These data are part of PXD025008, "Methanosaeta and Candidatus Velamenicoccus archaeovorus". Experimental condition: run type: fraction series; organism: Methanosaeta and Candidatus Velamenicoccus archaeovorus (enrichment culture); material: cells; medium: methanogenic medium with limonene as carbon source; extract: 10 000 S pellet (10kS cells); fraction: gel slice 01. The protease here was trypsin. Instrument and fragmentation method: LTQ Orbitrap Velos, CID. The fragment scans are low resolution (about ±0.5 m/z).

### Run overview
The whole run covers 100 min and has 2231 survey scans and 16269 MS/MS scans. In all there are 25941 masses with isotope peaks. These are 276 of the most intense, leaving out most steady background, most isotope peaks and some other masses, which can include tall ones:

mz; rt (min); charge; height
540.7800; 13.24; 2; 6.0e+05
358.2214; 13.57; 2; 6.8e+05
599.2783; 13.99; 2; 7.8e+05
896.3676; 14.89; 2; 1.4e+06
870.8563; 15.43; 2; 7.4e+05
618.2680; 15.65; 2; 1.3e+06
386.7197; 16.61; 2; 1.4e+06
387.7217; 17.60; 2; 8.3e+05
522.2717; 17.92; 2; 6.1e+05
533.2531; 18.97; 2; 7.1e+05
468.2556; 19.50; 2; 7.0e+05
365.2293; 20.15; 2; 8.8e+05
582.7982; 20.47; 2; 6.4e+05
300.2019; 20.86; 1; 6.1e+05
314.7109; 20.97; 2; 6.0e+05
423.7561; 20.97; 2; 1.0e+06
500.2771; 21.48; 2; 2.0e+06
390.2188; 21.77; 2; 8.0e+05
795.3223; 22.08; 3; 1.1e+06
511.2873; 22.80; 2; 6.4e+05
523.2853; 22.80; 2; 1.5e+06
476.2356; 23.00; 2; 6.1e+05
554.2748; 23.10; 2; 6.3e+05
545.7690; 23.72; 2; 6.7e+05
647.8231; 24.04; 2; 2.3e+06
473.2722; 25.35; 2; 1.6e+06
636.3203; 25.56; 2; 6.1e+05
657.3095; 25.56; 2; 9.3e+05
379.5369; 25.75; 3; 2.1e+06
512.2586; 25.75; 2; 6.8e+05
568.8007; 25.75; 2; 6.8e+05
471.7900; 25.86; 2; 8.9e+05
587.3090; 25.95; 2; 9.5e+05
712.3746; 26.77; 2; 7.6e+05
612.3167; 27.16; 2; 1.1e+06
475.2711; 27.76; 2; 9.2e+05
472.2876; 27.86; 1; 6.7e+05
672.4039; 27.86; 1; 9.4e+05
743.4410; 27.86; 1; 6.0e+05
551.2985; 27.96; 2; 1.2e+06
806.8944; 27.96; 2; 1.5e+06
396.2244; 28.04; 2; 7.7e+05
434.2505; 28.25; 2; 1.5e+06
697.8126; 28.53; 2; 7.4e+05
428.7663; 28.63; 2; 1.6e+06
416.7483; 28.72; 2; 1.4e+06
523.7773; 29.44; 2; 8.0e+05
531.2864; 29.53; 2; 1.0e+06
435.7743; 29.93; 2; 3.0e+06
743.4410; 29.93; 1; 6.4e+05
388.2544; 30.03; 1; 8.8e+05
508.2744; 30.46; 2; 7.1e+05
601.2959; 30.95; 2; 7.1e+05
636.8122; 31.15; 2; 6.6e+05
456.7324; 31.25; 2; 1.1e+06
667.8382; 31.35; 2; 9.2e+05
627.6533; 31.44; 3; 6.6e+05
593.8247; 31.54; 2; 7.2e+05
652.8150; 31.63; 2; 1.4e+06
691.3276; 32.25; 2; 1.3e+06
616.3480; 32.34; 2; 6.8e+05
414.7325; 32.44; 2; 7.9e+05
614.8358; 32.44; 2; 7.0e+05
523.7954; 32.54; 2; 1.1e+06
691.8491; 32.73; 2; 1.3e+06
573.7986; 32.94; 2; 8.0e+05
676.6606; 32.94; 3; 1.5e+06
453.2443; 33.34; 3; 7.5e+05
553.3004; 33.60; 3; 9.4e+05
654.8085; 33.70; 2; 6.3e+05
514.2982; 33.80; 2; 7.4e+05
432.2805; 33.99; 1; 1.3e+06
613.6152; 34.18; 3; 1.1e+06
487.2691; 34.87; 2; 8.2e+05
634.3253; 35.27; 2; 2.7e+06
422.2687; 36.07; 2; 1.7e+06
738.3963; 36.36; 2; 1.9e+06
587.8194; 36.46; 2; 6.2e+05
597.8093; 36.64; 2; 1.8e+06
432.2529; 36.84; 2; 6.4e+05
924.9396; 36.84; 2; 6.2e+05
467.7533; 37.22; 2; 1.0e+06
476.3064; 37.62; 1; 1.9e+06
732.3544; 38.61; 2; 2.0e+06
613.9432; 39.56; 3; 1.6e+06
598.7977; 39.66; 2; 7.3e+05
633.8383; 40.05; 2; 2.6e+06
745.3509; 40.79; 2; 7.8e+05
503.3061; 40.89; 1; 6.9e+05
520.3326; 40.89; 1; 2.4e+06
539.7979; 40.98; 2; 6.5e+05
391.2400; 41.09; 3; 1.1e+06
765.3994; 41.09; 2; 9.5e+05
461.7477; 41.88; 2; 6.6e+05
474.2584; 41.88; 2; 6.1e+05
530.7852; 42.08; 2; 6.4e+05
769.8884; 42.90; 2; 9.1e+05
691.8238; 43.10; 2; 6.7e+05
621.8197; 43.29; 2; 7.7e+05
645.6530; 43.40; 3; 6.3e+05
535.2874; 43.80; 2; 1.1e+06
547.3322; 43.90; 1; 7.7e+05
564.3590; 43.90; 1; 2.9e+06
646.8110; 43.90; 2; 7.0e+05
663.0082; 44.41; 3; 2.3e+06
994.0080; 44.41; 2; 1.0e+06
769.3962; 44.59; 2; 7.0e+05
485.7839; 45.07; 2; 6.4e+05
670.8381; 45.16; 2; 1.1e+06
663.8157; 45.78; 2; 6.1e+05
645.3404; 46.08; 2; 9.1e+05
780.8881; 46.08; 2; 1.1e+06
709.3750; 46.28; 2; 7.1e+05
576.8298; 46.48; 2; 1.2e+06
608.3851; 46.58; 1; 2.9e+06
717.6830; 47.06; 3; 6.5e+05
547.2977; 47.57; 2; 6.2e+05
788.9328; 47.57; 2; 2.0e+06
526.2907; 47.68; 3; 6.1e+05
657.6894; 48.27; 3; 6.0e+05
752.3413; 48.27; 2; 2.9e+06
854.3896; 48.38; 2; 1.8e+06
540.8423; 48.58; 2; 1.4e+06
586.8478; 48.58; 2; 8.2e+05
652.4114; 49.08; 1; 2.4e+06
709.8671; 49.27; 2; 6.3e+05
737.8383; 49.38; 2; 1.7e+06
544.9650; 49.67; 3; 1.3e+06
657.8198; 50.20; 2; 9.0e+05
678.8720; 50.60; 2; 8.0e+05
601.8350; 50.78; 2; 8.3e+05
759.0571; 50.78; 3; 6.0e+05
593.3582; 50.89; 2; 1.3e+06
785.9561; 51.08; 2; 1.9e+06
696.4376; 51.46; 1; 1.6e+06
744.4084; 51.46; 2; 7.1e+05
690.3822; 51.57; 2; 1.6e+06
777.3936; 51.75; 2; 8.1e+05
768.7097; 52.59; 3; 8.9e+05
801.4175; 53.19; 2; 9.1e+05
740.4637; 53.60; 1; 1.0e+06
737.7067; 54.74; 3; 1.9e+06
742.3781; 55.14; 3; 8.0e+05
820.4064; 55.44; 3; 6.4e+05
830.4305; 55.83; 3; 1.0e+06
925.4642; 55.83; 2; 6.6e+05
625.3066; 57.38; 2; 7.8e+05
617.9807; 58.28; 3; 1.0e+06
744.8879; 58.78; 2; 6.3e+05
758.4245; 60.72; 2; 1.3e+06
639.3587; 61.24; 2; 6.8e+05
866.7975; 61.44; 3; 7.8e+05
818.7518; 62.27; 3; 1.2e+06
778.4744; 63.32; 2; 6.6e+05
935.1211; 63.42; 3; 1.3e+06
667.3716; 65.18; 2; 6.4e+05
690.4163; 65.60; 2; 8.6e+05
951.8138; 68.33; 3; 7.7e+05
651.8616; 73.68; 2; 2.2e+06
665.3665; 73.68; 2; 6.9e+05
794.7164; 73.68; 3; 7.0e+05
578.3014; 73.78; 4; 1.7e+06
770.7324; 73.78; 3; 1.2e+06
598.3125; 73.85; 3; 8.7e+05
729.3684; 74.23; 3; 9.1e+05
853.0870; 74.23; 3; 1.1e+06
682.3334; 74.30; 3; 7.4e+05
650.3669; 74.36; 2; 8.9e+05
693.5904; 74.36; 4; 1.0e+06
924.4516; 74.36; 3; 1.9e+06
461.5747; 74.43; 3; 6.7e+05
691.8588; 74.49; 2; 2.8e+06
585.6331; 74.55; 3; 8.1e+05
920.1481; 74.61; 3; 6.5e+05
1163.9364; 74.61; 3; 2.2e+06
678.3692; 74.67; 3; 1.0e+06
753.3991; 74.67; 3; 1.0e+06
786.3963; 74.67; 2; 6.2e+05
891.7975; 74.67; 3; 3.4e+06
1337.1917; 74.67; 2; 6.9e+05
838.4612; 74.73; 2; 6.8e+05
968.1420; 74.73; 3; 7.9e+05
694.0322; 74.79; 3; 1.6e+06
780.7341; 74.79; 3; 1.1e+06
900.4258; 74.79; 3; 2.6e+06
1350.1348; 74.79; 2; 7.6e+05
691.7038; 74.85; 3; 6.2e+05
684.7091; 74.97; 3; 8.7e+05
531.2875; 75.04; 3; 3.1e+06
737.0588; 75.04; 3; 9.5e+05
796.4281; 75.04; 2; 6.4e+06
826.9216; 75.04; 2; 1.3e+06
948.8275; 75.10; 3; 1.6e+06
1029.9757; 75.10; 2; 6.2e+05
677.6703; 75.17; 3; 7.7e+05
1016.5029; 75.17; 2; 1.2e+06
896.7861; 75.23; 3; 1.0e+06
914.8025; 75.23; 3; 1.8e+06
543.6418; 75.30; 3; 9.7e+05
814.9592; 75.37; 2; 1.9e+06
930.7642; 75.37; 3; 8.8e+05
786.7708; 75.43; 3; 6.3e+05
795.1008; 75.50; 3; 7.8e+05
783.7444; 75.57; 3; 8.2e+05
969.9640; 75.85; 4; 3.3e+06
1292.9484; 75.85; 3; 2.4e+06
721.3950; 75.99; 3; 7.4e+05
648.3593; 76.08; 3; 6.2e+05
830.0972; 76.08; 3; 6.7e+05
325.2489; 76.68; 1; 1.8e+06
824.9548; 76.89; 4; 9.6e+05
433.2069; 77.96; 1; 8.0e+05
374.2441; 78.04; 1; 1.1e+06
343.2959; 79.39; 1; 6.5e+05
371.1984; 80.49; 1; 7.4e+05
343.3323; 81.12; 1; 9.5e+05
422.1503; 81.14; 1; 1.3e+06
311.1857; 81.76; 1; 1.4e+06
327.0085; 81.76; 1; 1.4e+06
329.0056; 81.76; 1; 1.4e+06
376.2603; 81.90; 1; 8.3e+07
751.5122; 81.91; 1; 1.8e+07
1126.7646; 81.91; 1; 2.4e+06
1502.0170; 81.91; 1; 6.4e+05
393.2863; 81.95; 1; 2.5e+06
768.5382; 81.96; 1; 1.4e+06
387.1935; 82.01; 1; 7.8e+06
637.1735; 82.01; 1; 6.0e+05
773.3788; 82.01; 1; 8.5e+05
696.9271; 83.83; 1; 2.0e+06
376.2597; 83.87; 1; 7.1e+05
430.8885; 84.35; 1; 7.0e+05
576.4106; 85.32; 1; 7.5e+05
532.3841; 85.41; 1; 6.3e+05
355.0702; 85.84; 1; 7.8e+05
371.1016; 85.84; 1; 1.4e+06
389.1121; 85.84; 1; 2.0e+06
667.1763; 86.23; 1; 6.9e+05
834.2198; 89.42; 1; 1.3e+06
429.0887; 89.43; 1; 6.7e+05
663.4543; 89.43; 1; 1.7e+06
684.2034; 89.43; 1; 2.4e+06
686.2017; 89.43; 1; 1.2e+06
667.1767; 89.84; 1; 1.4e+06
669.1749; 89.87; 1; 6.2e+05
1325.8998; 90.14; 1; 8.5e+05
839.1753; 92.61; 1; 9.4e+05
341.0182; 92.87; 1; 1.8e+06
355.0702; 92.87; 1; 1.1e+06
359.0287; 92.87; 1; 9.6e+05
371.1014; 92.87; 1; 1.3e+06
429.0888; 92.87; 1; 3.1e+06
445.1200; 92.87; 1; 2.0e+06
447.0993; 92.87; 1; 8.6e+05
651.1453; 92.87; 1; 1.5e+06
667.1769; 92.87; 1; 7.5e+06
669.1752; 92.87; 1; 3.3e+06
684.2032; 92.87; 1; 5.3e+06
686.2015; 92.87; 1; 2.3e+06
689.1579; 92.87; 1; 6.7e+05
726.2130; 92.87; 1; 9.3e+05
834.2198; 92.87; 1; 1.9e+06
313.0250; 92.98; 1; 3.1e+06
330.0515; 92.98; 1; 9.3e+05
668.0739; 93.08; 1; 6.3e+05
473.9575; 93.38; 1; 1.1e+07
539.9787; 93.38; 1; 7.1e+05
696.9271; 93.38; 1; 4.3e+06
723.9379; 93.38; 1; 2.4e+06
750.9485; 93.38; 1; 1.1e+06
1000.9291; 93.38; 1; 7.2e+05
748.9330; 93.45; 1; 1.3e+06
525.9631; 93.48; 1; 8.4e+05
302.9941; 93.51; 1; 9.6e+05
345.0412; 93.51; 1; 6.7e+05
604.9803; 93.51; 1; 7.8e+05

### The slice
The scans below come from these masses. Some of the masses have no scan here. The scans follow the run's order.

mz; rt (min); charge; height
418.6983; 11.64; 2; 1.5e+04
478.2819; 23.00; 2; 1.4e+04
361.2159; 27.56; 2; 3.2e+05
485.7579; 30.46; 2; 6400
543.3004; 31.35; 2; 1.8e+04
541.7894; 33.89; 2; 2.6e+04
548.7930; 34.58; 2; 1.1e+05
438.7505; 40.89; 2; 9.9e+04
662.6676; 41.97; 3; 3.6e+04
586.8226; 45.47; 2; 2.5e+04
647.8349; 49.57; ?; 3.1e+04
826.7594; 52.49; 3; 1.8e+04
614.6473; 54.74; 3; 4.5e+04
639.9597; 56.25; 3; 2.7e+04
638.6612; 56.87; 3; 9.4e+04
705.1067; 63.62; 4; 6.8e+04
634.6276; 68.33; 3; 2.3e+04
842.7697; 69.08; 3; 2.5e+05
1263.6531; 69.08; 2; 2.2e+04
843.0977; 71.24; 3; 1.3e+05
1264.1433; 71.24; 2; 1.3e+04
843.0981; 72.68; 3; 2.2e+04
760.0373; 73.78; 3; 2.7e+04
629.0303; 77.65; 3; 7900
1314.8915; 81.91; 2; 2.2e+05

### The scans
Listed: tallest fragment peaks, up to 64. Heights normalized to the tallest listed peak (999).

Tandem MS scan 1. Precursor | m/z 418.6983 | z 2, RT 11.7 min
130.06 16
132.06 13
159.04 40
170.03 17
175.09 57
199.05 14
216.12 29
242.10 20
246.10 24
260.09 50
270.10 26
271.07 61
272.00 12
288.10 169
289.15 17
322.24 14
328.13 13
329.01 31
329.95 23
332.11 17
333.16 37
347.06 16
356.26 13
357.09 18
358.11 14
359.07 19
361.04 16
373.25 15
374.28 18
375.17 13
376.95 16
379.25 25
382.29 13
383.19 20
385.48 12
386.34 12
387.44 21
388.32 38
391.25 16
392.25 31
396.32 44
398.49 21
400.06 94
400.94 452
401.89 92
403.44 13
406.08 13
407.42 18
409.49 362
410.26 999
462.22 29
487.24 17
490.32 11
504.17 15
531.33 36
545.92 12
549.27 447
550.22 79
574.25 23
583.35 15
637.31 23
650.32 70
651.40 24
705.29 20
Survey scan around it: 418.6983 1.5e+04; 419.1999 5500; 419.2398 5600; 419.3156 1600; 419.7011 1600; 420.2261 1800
Peptide call: WTSESAR
Confidence: 99%
Assignments: 175.09: y1 | 246.10: y2 | 260.09: a2 | 270.10: b2-H2O | 288.10: b2 | 333.16: y3 | 409.49: prec-H2O(2+) | 462.22: y4 | 531.33: y5-H2O | 549.27: y5 | 550.22: y5 M+1 | 650.32: y6 | 651.40: y6 M+1

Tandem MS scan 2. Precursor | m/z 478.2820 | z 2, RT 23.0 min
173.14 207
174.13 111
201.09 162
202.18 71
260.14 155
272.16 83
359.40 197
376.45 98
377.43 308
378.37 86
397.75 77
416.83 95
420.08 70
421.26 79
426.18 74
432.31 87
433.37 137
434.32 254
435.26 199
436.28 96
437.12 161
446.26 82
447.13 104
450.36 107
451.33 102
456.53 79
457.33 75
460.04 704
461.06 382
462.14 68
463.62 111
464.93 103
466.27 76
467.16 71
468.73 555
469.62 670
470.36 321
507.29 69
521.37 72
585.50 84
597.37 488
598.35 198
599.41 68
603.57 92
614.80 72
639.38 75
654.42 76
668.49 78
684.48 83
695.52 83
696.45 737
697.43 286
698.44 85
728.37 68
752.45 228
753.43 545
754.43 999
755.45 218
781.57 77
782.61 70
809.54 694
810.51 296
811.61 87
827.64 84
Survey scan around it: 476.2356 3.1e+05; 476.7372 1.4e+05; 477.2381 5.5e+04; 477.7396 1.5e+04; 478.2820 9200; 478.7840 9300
Peptide call: RDVPEVLK
Confidence: 99%
Assignments: 260.14: y2 | 272.16: b2 | 359.40: y3 | 450.36: b4-H2O | 469.62: prec-H2O(2+) | 585.50: y5 | 597.37: b5 | 598.35: b5 M+1 | 668.49: a6 | 684.48: y6 | 696.45: b6 | 697.43: b6 M+1 | 809.54: b7 | 810.51: b7 M+1

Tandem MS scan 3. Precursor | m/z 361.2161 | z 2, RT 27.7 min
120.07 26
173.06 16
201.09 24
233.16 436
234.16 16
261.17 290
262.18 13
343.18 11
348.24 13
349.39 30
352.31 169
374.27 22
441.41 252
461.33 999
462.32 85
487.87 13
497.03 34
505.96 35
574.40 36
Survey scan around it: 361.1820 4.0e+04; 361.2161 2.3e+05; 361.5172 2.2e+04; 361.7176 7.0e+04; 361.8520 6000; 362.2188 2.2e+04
Peptide call: FISGLGK
Confidence: 95%
Assignments: 233.16: a2 | 261.17: b2 | 348.24: b3 | 352.31: prec-H2O(2+) | 374.27: y4 | 461.33: y5 | 462.32: y5 M+1 | 574.40: y6

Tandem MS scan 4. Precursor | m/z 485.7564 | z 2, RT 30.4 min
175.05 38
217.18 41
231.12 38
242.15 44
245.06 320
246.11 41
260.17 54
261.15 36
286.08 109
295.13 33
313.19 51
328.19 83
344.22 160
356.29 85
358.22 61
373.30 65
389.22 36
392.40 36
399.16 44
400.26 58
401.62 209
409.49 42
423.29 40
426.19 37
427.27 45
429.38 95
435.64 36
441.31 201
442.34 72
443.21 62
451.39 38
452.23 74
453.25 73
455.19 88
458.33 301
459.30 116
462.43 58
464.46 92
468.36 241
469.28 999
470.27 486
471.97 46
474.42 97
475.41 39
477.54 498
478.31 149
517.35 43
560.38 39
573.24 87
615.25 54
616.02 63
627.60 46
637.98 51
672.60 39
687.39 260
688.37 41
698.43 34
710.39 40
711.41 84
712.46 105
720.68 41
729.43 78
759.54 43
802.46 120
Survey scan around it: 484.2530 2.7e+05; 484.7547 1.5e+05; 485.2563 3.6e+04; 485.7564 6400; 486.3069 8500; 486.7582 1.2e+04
Peptide call: unassigned

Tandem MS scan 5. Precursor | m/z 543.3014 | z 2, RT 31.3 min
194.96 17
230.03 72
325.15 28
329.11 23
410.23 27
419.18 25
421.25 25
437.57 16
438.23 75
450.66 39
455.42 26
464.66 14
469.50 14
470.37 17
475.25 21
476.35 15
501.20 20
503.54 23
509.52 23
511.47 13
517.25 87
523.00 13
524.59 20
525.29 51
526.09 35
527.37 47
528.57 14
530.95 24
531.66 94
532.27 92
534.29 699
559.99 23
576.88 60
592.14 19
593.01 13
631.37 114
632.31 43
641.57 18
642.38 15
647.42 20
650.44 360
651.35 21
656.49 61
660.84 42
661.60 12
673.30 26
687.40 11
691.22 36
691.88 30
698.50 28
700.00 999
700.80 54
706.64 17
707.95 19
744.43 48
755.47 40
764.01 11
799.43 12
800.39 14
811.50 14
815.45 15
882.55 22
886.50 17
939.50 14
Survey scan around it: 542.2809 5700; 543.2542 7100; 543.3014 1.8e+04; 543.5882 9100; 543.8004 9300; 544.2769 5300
Peptide call: QAAAIVLEDR
Confidence: 99%
Assignments: 325.15: b4-NH3 | 419.18: y3 | 438.23: b5-NH3 | 455.42: b5 | 532.27: y4 | 534.29: prec-H2O(2+) | 631.37: y5 | 632.31: y5 M+1 | 650.44: b7-NH3 | 651.35: b7-NH3 M+1 | 744.43: y6

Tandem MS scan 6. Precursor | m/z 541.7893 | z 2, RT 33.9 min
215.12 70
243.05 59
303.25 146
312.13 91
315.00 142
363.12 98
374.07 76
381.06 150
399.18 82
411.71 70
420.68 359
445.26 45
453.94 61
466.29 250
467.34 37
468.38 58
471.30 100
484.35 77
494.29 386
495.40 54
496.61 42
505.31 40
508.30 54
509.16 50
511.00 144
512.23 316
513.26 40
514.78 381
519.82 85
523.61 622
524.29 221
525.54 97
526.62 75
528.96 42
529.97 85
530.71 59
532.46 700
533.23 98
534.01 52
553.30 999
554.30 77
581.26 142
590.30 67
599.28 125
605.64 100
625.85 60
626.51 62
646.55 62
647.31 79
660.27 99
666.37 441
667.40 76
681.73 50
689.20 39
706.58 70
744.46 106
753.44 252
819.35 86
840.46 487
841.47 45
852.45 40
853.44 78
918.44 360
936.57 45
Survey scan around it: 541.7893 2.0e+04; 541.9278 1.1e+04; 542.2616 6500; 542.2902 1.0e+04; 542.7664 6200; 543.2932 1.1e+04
Peptide call: EISSLSYGVK
Confidence: 99%
Assignments: 215.12: a2 | 243.05: b2 | 303.25: y3 | 312.13: b3-H2O | 399.18: b4-H2O | 420.68: y8(2+) | 466.29: y4 | 467.34: y4 M+1 | 512.23: b5-H2O | 513.26: b5-H2O M+1 | 532.46: prec-H2O(2+) | 553.30: y5 | 554.30: y5 M+1 | 599.28: b6-H2O | 666.37: y6 | 667.40: y6 M+1 | 753.44: y7 | 819.35: b8-H2O | 840.46: y8 | 841.47: y8 M+1 | 918.44: b9-H2O

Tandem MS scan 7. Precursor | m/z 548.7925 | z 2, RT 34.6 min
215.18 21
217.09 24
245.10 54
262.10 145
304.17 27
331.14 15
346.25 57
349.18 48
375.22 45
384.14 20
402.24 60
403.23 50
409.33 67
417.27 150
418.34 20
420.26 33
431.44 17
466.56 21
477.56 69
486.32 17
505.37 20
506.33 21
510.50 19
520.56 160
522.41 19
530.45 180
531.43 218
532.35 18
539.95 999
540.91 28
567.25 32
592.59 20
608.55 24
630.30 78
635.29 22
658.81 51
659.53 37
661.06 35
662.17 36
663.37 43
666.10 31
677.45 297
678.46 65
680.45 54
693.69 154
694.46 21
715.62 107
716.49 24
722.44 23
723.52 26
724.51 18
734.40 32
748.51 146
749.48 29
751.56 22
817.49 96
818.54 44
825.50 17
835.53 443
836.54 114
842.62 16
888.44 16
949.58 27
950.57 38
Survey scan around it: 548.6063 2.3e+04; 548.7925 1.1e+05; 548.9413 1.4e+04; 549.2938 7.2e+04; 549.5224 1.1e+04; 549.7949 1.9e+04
Peptide call: FNSAFIAAQK
Confidence: 99%
Assignments: 245.10: b2-NH3 | 262.10: b2 | 331.14: b3-H2O | 346.25: y3 | 349.18: b3 | 402.24: b4-H2O | 417.27: y4 | 420.26: b4 | 530.45: y5 | 539.95: prec-H2O(2+) | 567.25: b5 | 663.37: b6-NH3 | 677.45: y6 | 678.46: y6 M+1 | 680.45: b6 | 734.40: b7-NH3 | 748.51: y7 | 749.48: y7 M+1 | 751.56: b7 | 817.49: y8-H2O | 835.53: y8 | 836.54: y8 M+1 | 949.58: y9 | 950.57: b9

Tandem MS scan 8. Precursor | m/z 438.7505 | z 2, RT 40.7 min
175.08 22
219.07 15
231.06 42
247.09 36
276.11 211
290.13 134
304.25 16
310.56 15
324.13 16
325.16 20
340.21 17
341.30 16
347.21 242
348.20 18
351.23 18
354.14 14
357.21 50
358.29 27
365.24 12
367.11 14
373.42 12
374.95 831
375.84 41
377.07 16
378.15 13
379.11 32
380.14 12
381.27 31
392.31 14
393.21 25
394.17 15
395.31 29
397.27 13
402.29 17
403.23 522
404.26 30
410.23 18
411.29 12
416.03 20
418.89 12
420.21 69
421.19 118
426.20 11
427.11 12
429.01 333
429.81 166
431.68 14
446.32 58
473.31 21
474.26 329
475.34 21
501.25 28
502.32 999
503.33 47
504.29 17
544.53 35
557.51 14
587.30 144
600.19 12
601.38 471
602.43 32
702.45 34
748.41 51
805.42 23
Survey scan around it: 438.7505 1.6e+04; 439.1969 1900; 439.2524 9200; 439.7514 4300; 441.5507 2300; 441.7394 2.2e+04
Peptide call: AGFVVLDR
Confidence: 99%
Assignments: 175.08: y1 | 276.11: b3 | 290.13: y2 | 347.21: a4 | 357.21: b4-H2O | 374.95: y6(2+) | 403.23: y3 | 404.26: y3 M+1 | 446.32: a5 | 474.26: b5 | 475.34: b5 M+1 | 502.32: y4 | 503.33: y4 M+1 | 587.30: b6 | 601.38: y5 | 602.43: y5 M+1 | 702.45: b7 | 748.41: y6 | 805.42: y7

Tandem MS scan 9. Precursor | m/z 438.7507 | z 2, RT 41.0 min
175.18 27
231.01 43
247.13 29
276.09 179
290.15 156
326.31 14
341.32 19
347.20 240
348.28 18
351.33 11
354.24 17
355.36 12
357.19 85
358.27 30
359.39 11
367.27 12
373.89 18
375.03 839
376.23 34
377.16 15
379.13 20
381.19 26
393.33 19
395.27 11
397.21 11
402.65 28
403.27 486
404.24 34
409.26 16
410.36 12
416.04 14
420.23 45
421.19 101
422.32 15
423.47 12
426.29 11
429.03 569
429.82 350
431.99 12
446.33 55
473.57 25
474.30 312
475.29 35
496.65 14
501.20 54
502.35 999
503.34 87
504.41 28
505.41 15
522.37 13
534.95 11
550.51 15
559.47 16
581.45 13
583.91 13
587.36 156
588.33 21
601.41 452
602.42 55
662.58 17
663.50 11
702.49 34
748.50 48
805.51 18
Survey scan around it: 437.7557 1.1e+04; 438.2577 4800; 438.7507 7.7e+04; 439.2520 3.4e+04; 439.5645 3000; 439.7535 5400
The same precursor as scan 8 and at about the same time. Shared peaks include that scan's b7, y1, y2, y3, y4, y5, y6 and y6(2+).
Peptide call: AGFVVLDR
Confidence: 99%
Assignments: 175.18: y1 | 276.09: b3 | 290.15: y2 | 347.20: a4 | 357.19: b4-H2O | 358.27: b4-H2O M+1 | 375.03: y6(2+) | 403.27: y3 | 404.24: y3 M+1 | 446.33: a5 | 474.30: b5 | 475.29: b5 M+1 | 502.35: y4 | 503.34: y4 M+1 | 587.36: b6 | 588.33: b6 M+1 | 601.41: y5 | 602.42: y5 M+1 | 702.49: b7 | 748.50: y6

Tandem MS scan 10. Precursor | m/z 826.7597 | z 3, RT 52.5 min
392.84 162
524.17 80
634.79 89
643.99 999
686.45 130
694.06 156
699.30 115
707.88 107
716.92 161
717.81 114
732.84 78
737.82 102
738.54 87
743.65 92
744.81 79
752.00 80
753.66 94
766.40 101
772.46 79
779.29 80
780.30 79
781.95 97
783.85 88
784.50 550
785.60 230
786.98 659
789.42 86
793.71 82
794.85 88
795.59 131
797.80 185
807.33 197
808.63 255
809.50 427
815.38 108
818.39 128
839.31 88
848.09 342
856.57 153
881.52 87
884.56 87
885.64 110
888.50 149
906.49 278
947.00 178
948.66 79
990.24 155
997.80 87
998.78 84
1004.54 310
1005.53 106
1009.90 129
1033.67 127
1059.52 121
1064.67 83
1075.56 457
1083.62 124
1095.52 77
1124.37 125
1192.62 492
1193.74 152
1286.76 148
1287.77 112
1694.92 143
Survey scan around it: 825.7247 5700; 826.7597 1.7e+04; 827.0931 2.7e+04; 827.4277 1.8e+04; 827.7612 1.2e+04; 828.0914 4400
Peptide call: LVSLSSGYVSAQPNAGYPQVVEGR
Confidence: 99%
Assignments: 392.84: y7(2+) | 643.99: y12(2+) | 707.88: y13(2+) | 737.82: b15(2+) | 743.65: y14(2+) | 766.40: b16(2+) or y7-H2O | 779.29: a8 | 784.50: y7 | 785.60: y7 M+1 | 786.98: y15(2+) | 789.42: b8-H2O | 807.33: b8 | 848.09: b17(2+) | 888.50: b9-H2O | 906.49: b9 | 990.24: y19(2+) | 1004.54: y9 | 1005.53: y9 M+1 | 1009.90: b20(2+) | 1033.67: y20(2+) | 1059.52: b21(2+) | 1064.67: b11 | 1075.56: y10 | 1124.37: b22(2+) | 1192.62: b12 | 1193.74: b12 M+1 | 1286.76: y12 | 1287.77: y12 M+1 | 1694.92: b17

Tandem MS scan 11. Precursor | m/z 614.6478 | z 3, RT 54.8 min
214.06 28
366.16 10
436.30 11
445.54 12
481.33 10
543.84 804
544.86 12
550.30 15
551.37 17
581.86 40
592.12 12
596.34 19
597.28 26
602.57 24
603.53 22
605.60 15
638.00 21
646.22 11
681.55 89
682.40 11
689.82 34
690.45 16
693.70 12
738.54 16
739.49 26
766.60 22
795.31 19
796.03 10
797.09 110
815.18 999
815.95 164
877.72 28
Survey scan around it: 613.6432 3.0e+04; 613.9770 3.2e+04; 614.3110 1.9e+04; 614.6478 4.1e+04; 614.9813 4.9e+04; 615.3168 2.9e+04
Peptide call: VNPGISFSHFDLANPAR
Confidence: 90%
Assignments: 214.06: b2 | 543.84: b10(2+) or y15(3+) | 581.86: y16(3+) | 638.00: y11(2+) | 681.55: y12(2+) | 739.49: y7-NH3 | 766.60: y14(2+) | 815.18: y15(2+)

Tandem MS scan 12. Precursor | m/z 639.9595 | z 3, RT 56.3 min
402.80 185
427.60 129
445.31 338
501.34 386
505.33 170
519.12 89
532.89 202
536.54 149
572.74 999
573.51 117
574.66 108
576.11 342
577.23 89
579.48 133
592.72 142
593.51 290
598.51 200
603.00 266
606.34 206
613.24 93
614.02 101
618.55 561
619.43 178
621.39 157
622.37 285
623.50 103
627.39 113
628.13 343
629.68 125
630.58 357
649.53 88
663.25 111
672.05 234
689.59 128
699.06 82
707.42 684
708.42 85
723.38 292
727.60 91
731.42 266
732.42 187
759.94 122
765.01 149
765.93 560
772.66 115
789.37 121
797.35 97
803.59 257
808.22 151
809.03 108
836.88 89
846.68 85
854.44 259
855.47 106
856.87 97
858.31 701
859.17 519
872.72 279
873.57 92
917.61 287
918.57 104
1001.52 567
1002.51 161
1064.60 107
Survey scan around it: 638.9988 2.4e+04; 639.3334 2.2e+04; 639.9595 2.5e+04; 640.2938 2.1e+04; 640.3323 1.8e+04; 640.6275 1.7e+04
Peptide call: KMDAFNPIFMM[Oxidation]ADSGAR
Confidence: 90%
Also possible: KMDAFNPIFM[Oxidation]MADSGAR 5%
Assignments (top candidate): 402.80: b7(2+) | 501.34: y9(2+) | 505.33: y5 | 532.89: b9(2+) | 598.51: b10(2+) | 606.34: y11(2+) | 672.05: b11(2+) | 707.42: b6 or b12(2+) | 723.38: y7 | 765.01: b13(2+) | 772.66: y14(2+) | 836.88: b15(2+) | 854.44: y8 | 855.47: y8 M+1 | 872.72: b16(2+) | 917.61: b8 | 918.57: b8 M+1 | 1001.52: y9 | 1002.51: y9 M+1 | 1064.60: b9

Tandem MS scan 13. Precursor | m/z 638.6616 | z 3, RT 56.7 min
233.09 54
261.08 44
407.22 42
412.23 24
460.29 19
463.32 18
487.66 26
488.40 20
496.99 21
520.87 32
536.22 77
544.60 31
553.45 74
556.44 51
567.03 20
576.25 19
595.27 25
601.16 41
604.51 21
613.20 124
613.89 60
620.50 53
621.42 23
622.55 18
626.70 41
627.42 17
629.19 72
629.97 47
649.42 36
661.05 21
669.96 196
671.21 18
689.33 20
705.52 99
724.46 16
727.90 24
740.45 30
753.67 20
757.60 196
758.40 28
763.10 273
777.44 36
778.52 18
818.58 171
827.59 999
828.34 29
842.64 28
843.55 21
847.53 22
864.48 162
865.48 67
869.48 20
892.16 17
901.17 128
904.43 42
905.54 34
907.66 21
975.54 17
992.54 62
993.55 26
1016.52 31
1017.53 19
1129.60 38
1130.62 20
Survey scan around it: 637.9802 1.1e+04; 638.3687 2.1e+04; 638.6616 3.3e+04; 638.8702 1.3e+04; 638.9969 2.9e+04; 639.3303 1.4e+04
Peptide call: LFEDALNADNHTLTLAR
Confidence: 99%
Assignments: 233.09: a2 | 261.08: b2 | 520.87: y9(2+) | 576.25: b5 | 613.20: y11(2+) | 669.96: y12(2+) | 689.33: b6 | 705.52: y13(2+) | 727.90: b13(2+) | 763.10: y14(2+) | 818.58: y15-H2O(2+) | 827.59: y15(2+) | 901.17: y16(2+)

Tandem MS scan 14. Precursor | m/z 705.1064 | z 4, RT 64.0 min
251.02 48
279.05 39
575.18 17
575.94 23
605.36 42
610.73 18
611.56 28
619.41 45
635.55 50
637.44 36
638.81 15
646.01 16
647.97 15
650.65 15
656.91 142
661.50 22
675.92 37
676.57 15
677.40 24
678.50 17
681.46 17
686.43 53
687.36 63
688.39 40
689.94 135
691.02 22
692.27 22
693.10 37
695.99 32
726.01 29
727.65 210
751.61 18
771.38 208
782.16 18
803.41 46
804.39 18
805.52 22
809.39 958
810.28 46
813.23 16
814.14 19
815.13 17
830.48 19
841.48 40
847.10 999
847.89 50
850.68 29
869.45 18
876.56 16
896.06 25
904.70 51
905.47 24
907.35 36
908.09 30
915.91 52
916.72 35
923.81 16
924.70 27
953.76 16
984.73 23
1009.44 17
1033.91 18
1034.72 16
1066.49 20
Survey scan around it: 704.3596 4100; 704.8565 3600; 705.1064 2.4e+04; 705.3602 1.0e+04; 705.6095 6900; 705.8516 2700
Peptide call: none found

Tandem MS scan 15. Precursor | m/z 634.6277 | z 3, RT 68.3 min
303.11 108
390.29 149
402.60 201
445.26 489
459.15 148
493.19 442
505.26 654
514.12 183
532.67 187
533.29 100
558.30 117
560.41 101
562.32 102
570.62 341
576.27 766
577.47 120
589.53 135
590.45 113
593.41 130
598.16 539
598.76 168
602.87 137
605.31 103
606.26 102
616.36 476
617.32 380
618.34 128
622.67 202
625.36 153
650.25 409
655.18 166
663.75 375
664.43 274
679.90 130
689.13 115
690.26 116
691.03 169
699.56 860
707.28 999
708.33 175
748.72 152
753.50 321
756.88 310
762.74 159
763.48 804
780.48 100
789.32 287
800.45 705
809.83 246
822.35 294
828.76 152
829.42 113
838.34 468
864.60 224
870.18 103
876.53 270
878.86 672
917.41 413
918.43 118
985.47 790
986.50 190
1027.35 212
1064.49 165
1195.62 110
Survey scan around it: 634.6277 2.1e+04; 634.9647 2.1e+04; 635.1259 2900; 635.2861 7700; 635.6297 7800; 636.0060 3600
Compared with scan 12, the neutral mass is about 16.00 Da lighter. Recurring here: that scan's b7(2+), b8, b9, b9(2+) and y5. Shifted by that mass, divided by the ion's charge: that scan's b11(2+) to 663.75, b13(2+) to 756.88, b15(2+) to 828.76, b16(2+) to 864.60, y8 to 838.34.
Peptide call: KMDAFNPIFMMADSGAR
Confidence: 99%
Assignments: 303.11: y3 | 390.29: y4 | 402.60: b7(2+) | 459.15: b8(2+) | 493.19: y9(2+) | 505.26: y5 | 532.67: b9(2+) | 576.27: y6 | 577.47: y6 M+1 | 593.41: b5 | 598.16: y11(2+) or b10(2+) | 663.75: b11(2+) | 699.56: b12(2+) | 707.28: y7 or b6 | 756.88: b13(2+) | 800.45: b14(2+) | 822.35: y15(2+) | 828.76: b15(2+) | 838.34: y8 | 864.60: b16(2+) | 917.41: b8 | 918.43: b8 M+1 | 985.47: y9 | 986.50: y9 M+1 | 1064.49: b9 | 1195.62: y11 or b10

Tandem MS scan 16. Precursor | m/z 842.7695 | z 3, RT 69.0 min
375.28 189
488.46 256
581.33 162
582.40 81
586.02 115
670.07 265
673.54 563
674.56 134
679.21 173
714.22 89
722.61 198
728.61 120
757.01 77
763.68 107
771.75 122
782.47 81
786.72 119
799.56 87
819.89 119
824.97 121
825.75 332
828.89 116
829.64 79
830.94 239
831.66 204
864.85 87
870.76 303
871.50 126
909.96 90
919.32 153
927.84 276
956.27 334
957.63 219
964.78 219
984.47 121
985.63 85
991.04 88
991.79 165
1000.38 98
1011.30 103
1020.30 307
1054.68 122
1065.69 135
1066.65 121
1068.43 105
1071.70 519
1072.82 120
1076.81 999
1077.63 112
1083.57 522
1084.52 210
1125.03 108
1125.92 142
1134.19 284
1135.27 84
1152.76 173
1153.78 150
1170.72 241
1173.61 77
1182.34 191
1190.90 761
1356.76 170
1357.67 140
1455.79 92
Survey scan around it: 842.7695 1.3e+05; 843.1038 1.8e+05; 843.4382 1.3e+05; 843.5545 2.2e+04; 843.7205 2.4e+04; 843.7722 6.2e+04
Peptide call: EIGNNASLANVSWVNNGLGQIDIK
Confidence: 99%
Assignments: 375.28: y3 | 488.46: y4 | 581.33: b6-H2O | 586.02: b12(2+) or y11(2+) | 670.07: b13-H2O(2+) or y12-H2O(2+) | 673.54: y6 | 674.56: y6 M+1 | 679.21: y12(2+) or b13(2+) | 722.61: y13(2+) | 728.61: b14(2+) | 782.47: b8-NH3 | 799.56: b8 | 828.89: y15(2+) | 864.85: y16(2+) | 927.84: b18(2+) | 956.27: b19(2+) | 957.63: y9 | 964.78: y18(2+) | 984.47: b10 | 985.63: b10 M+1 | 1000.38: y19(2+) | 1011.30: b20-H2O(2+) | 1020.30: b20(2+) | 1054.68: y10-NH3 | 1065.69: b11-H2O | 1071.70: y10 | 1072.82: y10 M+1 | 1076.81: b21(2+) | 1083.57: b11 | 1084.52: b11 M+1 | 1170.72: y11 or b12 | 1190.90: b23(2+) | 1356.76: b13 or y12 | 1455.79: b14

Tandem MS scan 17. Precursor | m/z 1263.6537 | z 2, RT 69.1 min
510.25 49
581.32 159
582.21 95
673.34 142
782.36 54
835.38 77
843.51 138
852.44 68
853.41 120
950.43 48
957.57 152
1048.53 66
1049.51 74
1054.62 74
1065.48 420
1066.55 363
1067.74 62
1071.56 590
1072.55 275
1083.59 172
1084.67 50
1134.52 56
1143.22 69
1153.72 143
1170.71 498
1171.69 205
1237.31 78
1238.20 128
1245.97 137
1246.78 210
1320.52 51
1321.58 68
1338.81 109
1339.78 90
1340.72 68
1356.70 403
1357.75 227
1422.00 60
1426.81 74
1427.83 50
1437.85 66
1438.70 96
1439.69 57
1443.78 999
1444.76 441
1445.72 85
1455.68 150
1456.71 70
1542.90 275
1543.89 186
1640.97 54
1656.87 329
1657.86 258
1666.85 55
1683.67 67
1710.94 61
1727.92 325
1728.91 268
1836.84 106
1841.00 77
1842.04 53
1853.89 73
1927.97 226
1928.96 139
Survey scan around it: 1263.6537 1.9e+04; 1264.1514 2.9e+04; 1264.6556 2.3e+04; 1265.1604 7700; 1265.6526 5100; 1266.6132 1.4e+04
Same neutral mass as scan 16, in a different charge state and at about the same time. The peaks in common include that scan's b11, b14, y6, y9 and y10.
Peptide call: EIGNNASLANVSWVNNGLGQIDIK
Confidence: 99%
Assignments: 510.25: b5-H2O | 581.32: b6-H2O | 673.34: y6 | 782.36: b8-NH3 | 843.51: y8 | 852.44: b9-H2O | 853.41: b9-NH3 | 957.57: y9 | 1054.62: y10-NH3 | 1065.48: b11-H2O | 1071.56: y10 | 1072.55: y10 M+1 | 1083.59: b11 | 1084.67: b11 M+1 | 1153.72: y11-NH3 | 1170.71: y11 | 1171.69: y11 M+1 | 1338.81: y12-H2O or b13-H2O | 1356.70: y12 | 1357.75: y12 M+1 | 1426.81: y13-NH3 | 1437.85: b14-H2O | 1438.70: b14-NH3 | 1439.69: b14-NH3 M+1 | 1443.78: y13 | 1444.76: y13 M+1 | 1455.68: b14 | 1456.71: b14 M+1 | 1542.90: y14 | 1543.89: y14 M+1 | 1656.87: y15 | 1657.86: y15 M+1 | 1666.85: b16-NH3 | 1710.94: y16-NH3 | 1727.92: y16 | 1728.91: y16 M+1 | 1836.84: b18-NH3 | 1841.00: y17 | 1842.04: y17 M+1 | 1853.89: b18 | 1927.97: y18 | 1928.96: y18 M+1

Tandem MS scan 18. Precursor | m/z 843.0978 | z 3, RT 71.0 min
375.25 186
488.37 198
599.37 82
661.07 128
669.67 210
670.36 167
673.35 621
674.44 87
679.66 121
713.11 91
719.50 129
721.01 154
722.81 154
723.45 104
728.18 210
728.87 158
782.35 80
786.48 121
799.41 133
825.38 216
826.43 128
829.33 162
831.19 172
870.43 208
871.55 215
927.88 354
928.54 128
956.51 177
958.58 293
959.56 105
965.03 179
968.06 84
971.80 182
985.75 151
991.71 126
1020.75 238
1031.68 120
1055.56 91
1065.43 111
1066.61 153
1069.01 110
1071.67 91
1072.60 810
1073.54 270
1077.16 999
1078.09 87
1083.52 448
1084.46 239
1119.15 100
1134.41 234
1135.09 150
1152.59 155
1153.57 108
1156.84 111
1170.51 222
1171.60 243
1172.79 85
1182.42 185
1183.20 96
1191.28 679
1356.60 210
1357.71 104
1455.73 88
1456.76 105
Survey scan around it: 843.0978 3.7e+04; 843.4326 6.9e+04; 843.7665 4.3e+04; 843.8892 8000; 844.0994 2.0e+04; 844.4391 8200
Against scan 17, the neutral mass is about 0.98 Da heavier. Recurring here: scan 17's b11, b14 and y6.
Peptide call: EIGNNASLANVSWVNN[Deamidated]GLGQIDIK
Confidence: 95%
Assignments: 375.25: y3 | 488.37: y4 | 599.37: y5-NH3 or b6 | 673.35: y6 | 674.44: y6 M+1 | 679.66: y12(2+) | 719.50: b14-H2O(2+) | 722.81: y13(2+) | 782.35: b8-NH3 | 786.48: y7 | 799.41: b8 | 829.33: y15(2+) | 870.43: b9 | 871.55: b17(2+) | 927.88: b18(2+) | 958.58: y9 | 959.56: y9 M+1 | 965.03: y18(2+) | 1020.75: b20(2+) | 1055.56: y10-NH3 or a11 | 1072.60: y10 | 1073.54: y10 M+1 | 1077.16: b21(2+) | 1083.52: b11 | 1084.46: b11 M+1 | 1152.59: b12-H2O | 1170.51: b12 | 1171.60: y11 | 1172.79: y11 M+1 | 1191.28: b23(2+) | 1356.60: b13 | 1455.73: b14

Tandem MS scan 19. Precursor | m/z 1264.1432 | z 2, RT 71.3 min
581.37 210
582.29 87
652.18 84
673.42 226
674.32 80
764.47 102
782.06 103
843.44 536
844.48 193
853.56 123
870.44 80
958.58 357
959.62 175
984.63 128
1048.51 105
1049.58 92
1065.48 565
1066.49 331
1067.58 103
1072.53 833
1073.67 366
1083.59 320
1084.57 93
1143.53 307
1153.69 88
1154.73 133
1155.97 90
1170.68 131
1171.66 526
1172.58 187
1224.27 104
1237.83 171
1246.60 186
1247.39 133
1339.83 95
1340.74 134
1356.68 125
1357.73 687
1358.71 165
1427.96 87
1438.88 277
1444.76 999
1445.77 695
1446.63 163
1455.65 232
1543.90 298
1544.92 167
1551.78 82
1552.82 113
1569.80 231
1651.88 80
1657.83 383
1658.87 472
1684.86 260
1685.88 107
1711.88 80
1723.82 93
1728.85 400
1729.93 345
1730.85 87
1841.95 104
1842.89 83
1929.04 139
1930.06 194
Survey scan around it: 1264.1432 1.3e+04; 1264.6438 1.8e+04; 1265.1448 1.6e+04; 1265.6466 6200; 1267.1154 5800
The same neutral mass as scan 18, at another charge and at about the same time. The peaks in common include that scan's b11, b12, b13, b14, y6, y9, y10 and y11.
Peptide call: EIGNNASLANVSWVNN[Deamidated]GLGQIDIK
Confidence: 98%
Assignments: 581.37: b6-H2O | 673.42: y6 | 674.32: y6 M+1 | 843.44: y8 | 844.48: y8 M+1 | 853.56: b9-NH3 | 870.44: b9 | 958.58: y9 | 959.62: y9 M+1 | 984.63: b10 | 1065.48: b11-H2O | 1066.49: b11-H2O M+1 | 1072.53: y10 | 1073.67: y10 M+1 | 1083.59: b11 | 1084.57: b11 M+1 | 1143.53: y22(2+) | 1153.69: y11-H2O | 1170.68: b12 | 1171.66: y11 | 1172.58: y11 M+1 | 1340.74: y12-NH3 | 1356.68: b13 | 1357.73: y12 | 1358.71: y12 M+1 | 1444.76: y13 | 1445.77: y13 M+1 | 1455.65: b14 | 1543.90: y14 | 1544.92: y14 M+1 | 1551.78: b15-H2O | 1552.82: b15-NH3 | 1569.80: b15 | 1657.83: y15 | 1658.87: y15 M+1 | 1684.86: b16 | 1685.88: b16 M+1 | 1711.88: y16-NH3 | 1723.82: b17-H2O | 1728.85: y16 | 1729.93: y16 M+1 | 1841.95: y17 | 1842.89: y17 M+1 | 1929.04: y18 | 1930.06: y18 M+1

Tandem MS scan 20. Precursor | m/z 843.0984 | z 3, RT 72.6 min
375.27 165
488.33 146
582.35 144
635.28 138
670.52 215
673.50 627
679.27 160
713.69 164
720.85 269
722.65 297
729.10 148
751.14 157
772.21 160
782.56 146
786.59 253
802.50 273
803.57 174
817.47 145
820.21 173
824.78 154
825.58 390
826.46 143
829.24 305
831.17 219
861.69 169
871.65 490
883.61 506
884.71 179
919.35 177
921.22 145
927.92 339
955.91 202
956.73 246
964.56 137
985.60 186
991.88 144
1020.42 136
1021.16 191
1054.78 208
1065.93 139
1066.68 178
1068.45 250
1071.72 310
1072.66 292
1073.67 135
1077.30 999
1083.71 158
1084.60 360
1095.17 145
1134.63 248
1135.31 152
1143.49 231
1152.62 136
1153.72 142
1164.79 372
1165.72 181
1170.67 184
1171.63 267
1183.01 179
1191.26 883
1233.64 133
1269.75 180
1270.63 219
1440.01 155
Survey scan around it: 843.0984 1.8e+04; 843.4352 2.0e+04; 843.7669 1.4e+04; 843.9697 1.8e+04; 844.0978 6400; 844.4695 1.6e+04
Peptide call: EIGN[Deamidated]NASLANVSWVNNGLGQIDIK
Confidence: 35%
Also possible: EIGNN[Deamidated]ASLANVSWVNNGLGQIDIK 35%; EIGNNASLANVSWVNN[Deamidated]GLGQIDIK 10%; EIGNNASLAN[Deamidated]VSWVNNGLGQIDIK 10%
Assignments (top candidate): 375.27: y3 | 488.33: y4 | 582.35: b6-H2O | 673.50: y6 | 679.27: y12(2+) or b13(2+) | 722.65: y13(2+) | 729.10: b14(2+) | 772.21: y14(2+) | 782.56: b8-H2O | 786.59: y7 | 820.21: y15-H2O(2+) | 825.58: y8-H2O | 826.46: y8-H2O M+1 | 829.24: y15(2+) | 871.65: b17(2+) | 921.22: y17(2+) | 927.92: b18(2+) | 956.73: b19(2+) | 964.56: y18(2+) | 985.60: b10 | 1066.68: b11-H2O | 1071.72: y10 | 1077.30: b21(2+) | 1084.60: b11 | 1143.49: y22(2+) | 1153.72: y11-NH3 or b12-H2O | 1170.67: y11 | 1171.63: b12 | 1191.26: b23(2+)

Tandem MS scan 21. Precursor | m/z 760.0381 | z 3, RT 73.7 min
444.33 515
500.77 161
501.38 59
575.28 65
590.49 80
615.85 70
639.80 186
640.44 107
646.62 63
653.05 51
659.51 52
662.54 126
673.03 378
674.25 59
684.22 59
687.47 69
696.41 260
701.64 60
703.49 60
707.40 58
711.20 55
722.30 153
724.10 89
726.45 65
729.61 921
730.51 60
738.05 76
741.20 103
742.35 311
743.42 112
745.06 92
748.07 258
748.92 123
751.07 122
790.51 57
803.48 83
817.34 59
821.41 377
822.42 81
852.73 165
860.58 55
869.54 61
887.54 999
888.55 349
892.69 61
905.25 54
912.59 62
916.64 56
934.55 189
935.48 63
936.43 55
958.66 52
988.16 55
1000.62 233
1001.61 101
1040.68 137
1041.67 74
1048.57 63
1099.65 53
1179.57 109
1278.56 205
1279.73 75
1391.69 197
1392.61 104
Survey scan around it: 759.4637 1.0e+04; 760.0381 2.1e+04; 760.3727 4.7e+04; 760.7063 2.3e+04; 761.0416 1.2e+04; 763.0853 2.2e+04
Peptide call: SDEDQFVINMVLPQGSTIER
Confidence: 99%
Assignments: 444.33: y8(2+) | 500.77: y9(2+) | 575.28: b5 | 590.49: b10(2+) | 615.85: y11(2+) | 639.80: b11(2+) | 662.54: y6 | 673.03: y12(2+) | 687.47: b12-H2O(2+) | 696.41: b12(2+) | 722.30: b6 | 729.61: y13(2+) | 745.06: b13(2+) | 790.51: y7 | 803.48: b7-H2O | 821.41: b7 | 822.42: b7 M+1 | 852.73: y15(2+) | 869.54: y8-H2O | 887.54: y8 | 888.55: y8 M+1 | 916.64: y16(2+) | 934.55: b8 | 935.48: b8 M+1 | 988.16: b18(2+) | 1000.62: y9 | 1001.61: y9 M+1 | 1048.57: b9 | 1099.65: y10 | 1179.57: b10 | 1278.56: b11 | 1279.73: b11 M+1 | 1391.69: b12 | 1392.61: b12 M+1

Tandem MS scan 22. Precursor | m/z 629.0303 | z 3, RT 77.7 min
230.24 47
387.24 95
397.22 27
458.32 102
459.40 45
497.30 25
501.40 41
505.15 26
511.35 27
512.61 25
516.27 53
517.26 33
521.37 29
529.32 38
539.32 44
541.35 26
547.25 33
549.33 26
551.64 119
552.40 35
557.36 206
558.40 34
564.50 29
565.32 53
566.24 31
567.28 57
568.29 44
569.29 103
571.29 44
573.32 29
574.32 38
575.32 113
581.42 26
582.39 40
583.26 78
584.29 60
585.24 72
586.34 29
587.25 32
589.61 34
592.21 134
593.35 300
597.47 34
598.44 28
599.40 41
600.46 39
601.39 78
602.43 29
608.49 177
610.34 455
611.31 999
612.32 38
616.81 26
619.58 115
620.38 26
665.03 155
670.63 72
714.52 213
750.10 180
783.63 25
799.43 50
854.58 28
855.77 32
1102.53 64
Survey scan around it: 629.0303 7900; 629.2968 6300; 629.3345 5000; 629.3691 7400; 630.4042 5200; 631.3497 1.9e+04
Peptide call: TPEDSLQFLAILVAVLR
Confidence: 90%
Assignments: 387.24: y3 | 458.32: y4 | 516.27: b9(2+) | 539.32: y5-H2O | 551.64: b10(2+) | 557.36: y5 | 558.40: y5 M+1 | 608.49: b11(2+) | 665.03: b12(2+) | 714.52: b13(2+) | 750.10: b14(2+) | 783.63: y7 | 799.43: b15(2+) | 854.58: y8 | 1102.53: b10

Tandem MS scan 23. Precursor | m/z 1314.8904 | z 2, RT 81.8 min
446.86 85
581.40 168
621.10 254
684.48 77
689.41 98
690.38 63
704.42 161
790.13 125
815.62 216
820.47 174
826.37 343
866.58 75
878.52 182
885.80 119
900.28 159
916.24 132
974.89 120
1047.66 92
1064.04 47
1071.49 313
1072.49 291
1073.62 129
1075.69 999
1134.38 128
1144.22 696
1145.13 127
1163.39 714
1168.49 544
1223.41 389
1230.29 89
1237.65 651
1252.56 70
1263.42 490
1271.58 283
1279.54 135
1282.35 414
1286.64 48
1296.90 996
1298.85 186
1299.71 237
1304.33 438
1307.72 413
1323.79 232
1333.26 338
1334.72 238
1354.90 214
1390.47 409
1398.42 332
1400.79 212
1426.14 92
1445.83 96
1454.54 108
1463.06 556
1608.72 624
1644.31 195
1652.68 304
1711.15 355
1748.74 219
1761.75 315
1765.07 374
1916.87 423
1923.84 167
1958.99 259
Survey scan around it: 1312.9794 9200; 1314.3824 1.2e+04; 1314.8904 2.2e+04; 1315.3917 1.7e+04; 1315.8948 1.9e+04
Peptide call: not identified

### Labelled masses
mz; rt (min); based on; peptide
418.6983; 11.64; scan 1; WTSESAR
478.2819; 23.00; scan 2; RDVPEVLK
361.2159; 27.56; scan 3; FISGLGK
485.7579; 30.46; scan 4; unknown
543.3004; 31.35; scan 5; QAAAIVLEDR
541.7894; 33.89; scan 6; EISSLSYGVK
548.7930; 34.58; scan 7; FNSAFIAAQK
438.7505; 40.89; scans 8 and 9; AGFVVLDR
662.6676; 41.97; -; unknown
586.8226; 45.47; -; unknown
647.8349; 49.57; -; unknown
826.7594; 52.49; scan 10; LVSLSSGYVSAQPNAGYPQVVEGR
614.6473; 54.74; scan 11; VNPGISFSHFDLANPAR
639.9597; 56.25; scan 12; KMDAFNPIFMM[Oxidation]ADSGAR (site uncertain)
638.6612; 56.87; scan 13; LFEDALNADNHTLTLAR
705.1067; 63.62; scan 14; unknown
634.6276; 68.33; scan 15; KMDAFNPIFMMADSGAR
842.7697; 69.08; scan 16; EIGNNASLANVSWVNNGLGQIDIK
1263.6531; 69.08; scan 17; EIGNNASLANVSWVNNGLGQIDIK
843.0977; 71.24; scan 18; EIGNNASLANVSWVNN[Deamidated]GLGQIDIK
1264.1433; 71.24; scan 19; EIGNNASLANVSWVNN[Deamidated]GLGQIDIK
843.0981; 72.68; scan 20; EIGN[Deamidated]NASLANVSWVNNGLGQIDIK (site uncertain)
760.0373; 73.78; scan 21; SDEDQFVINMVLPQGSTIER
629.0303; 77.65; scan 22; TPEDSLQFLAILVAVLR
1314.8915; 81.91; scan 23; unknown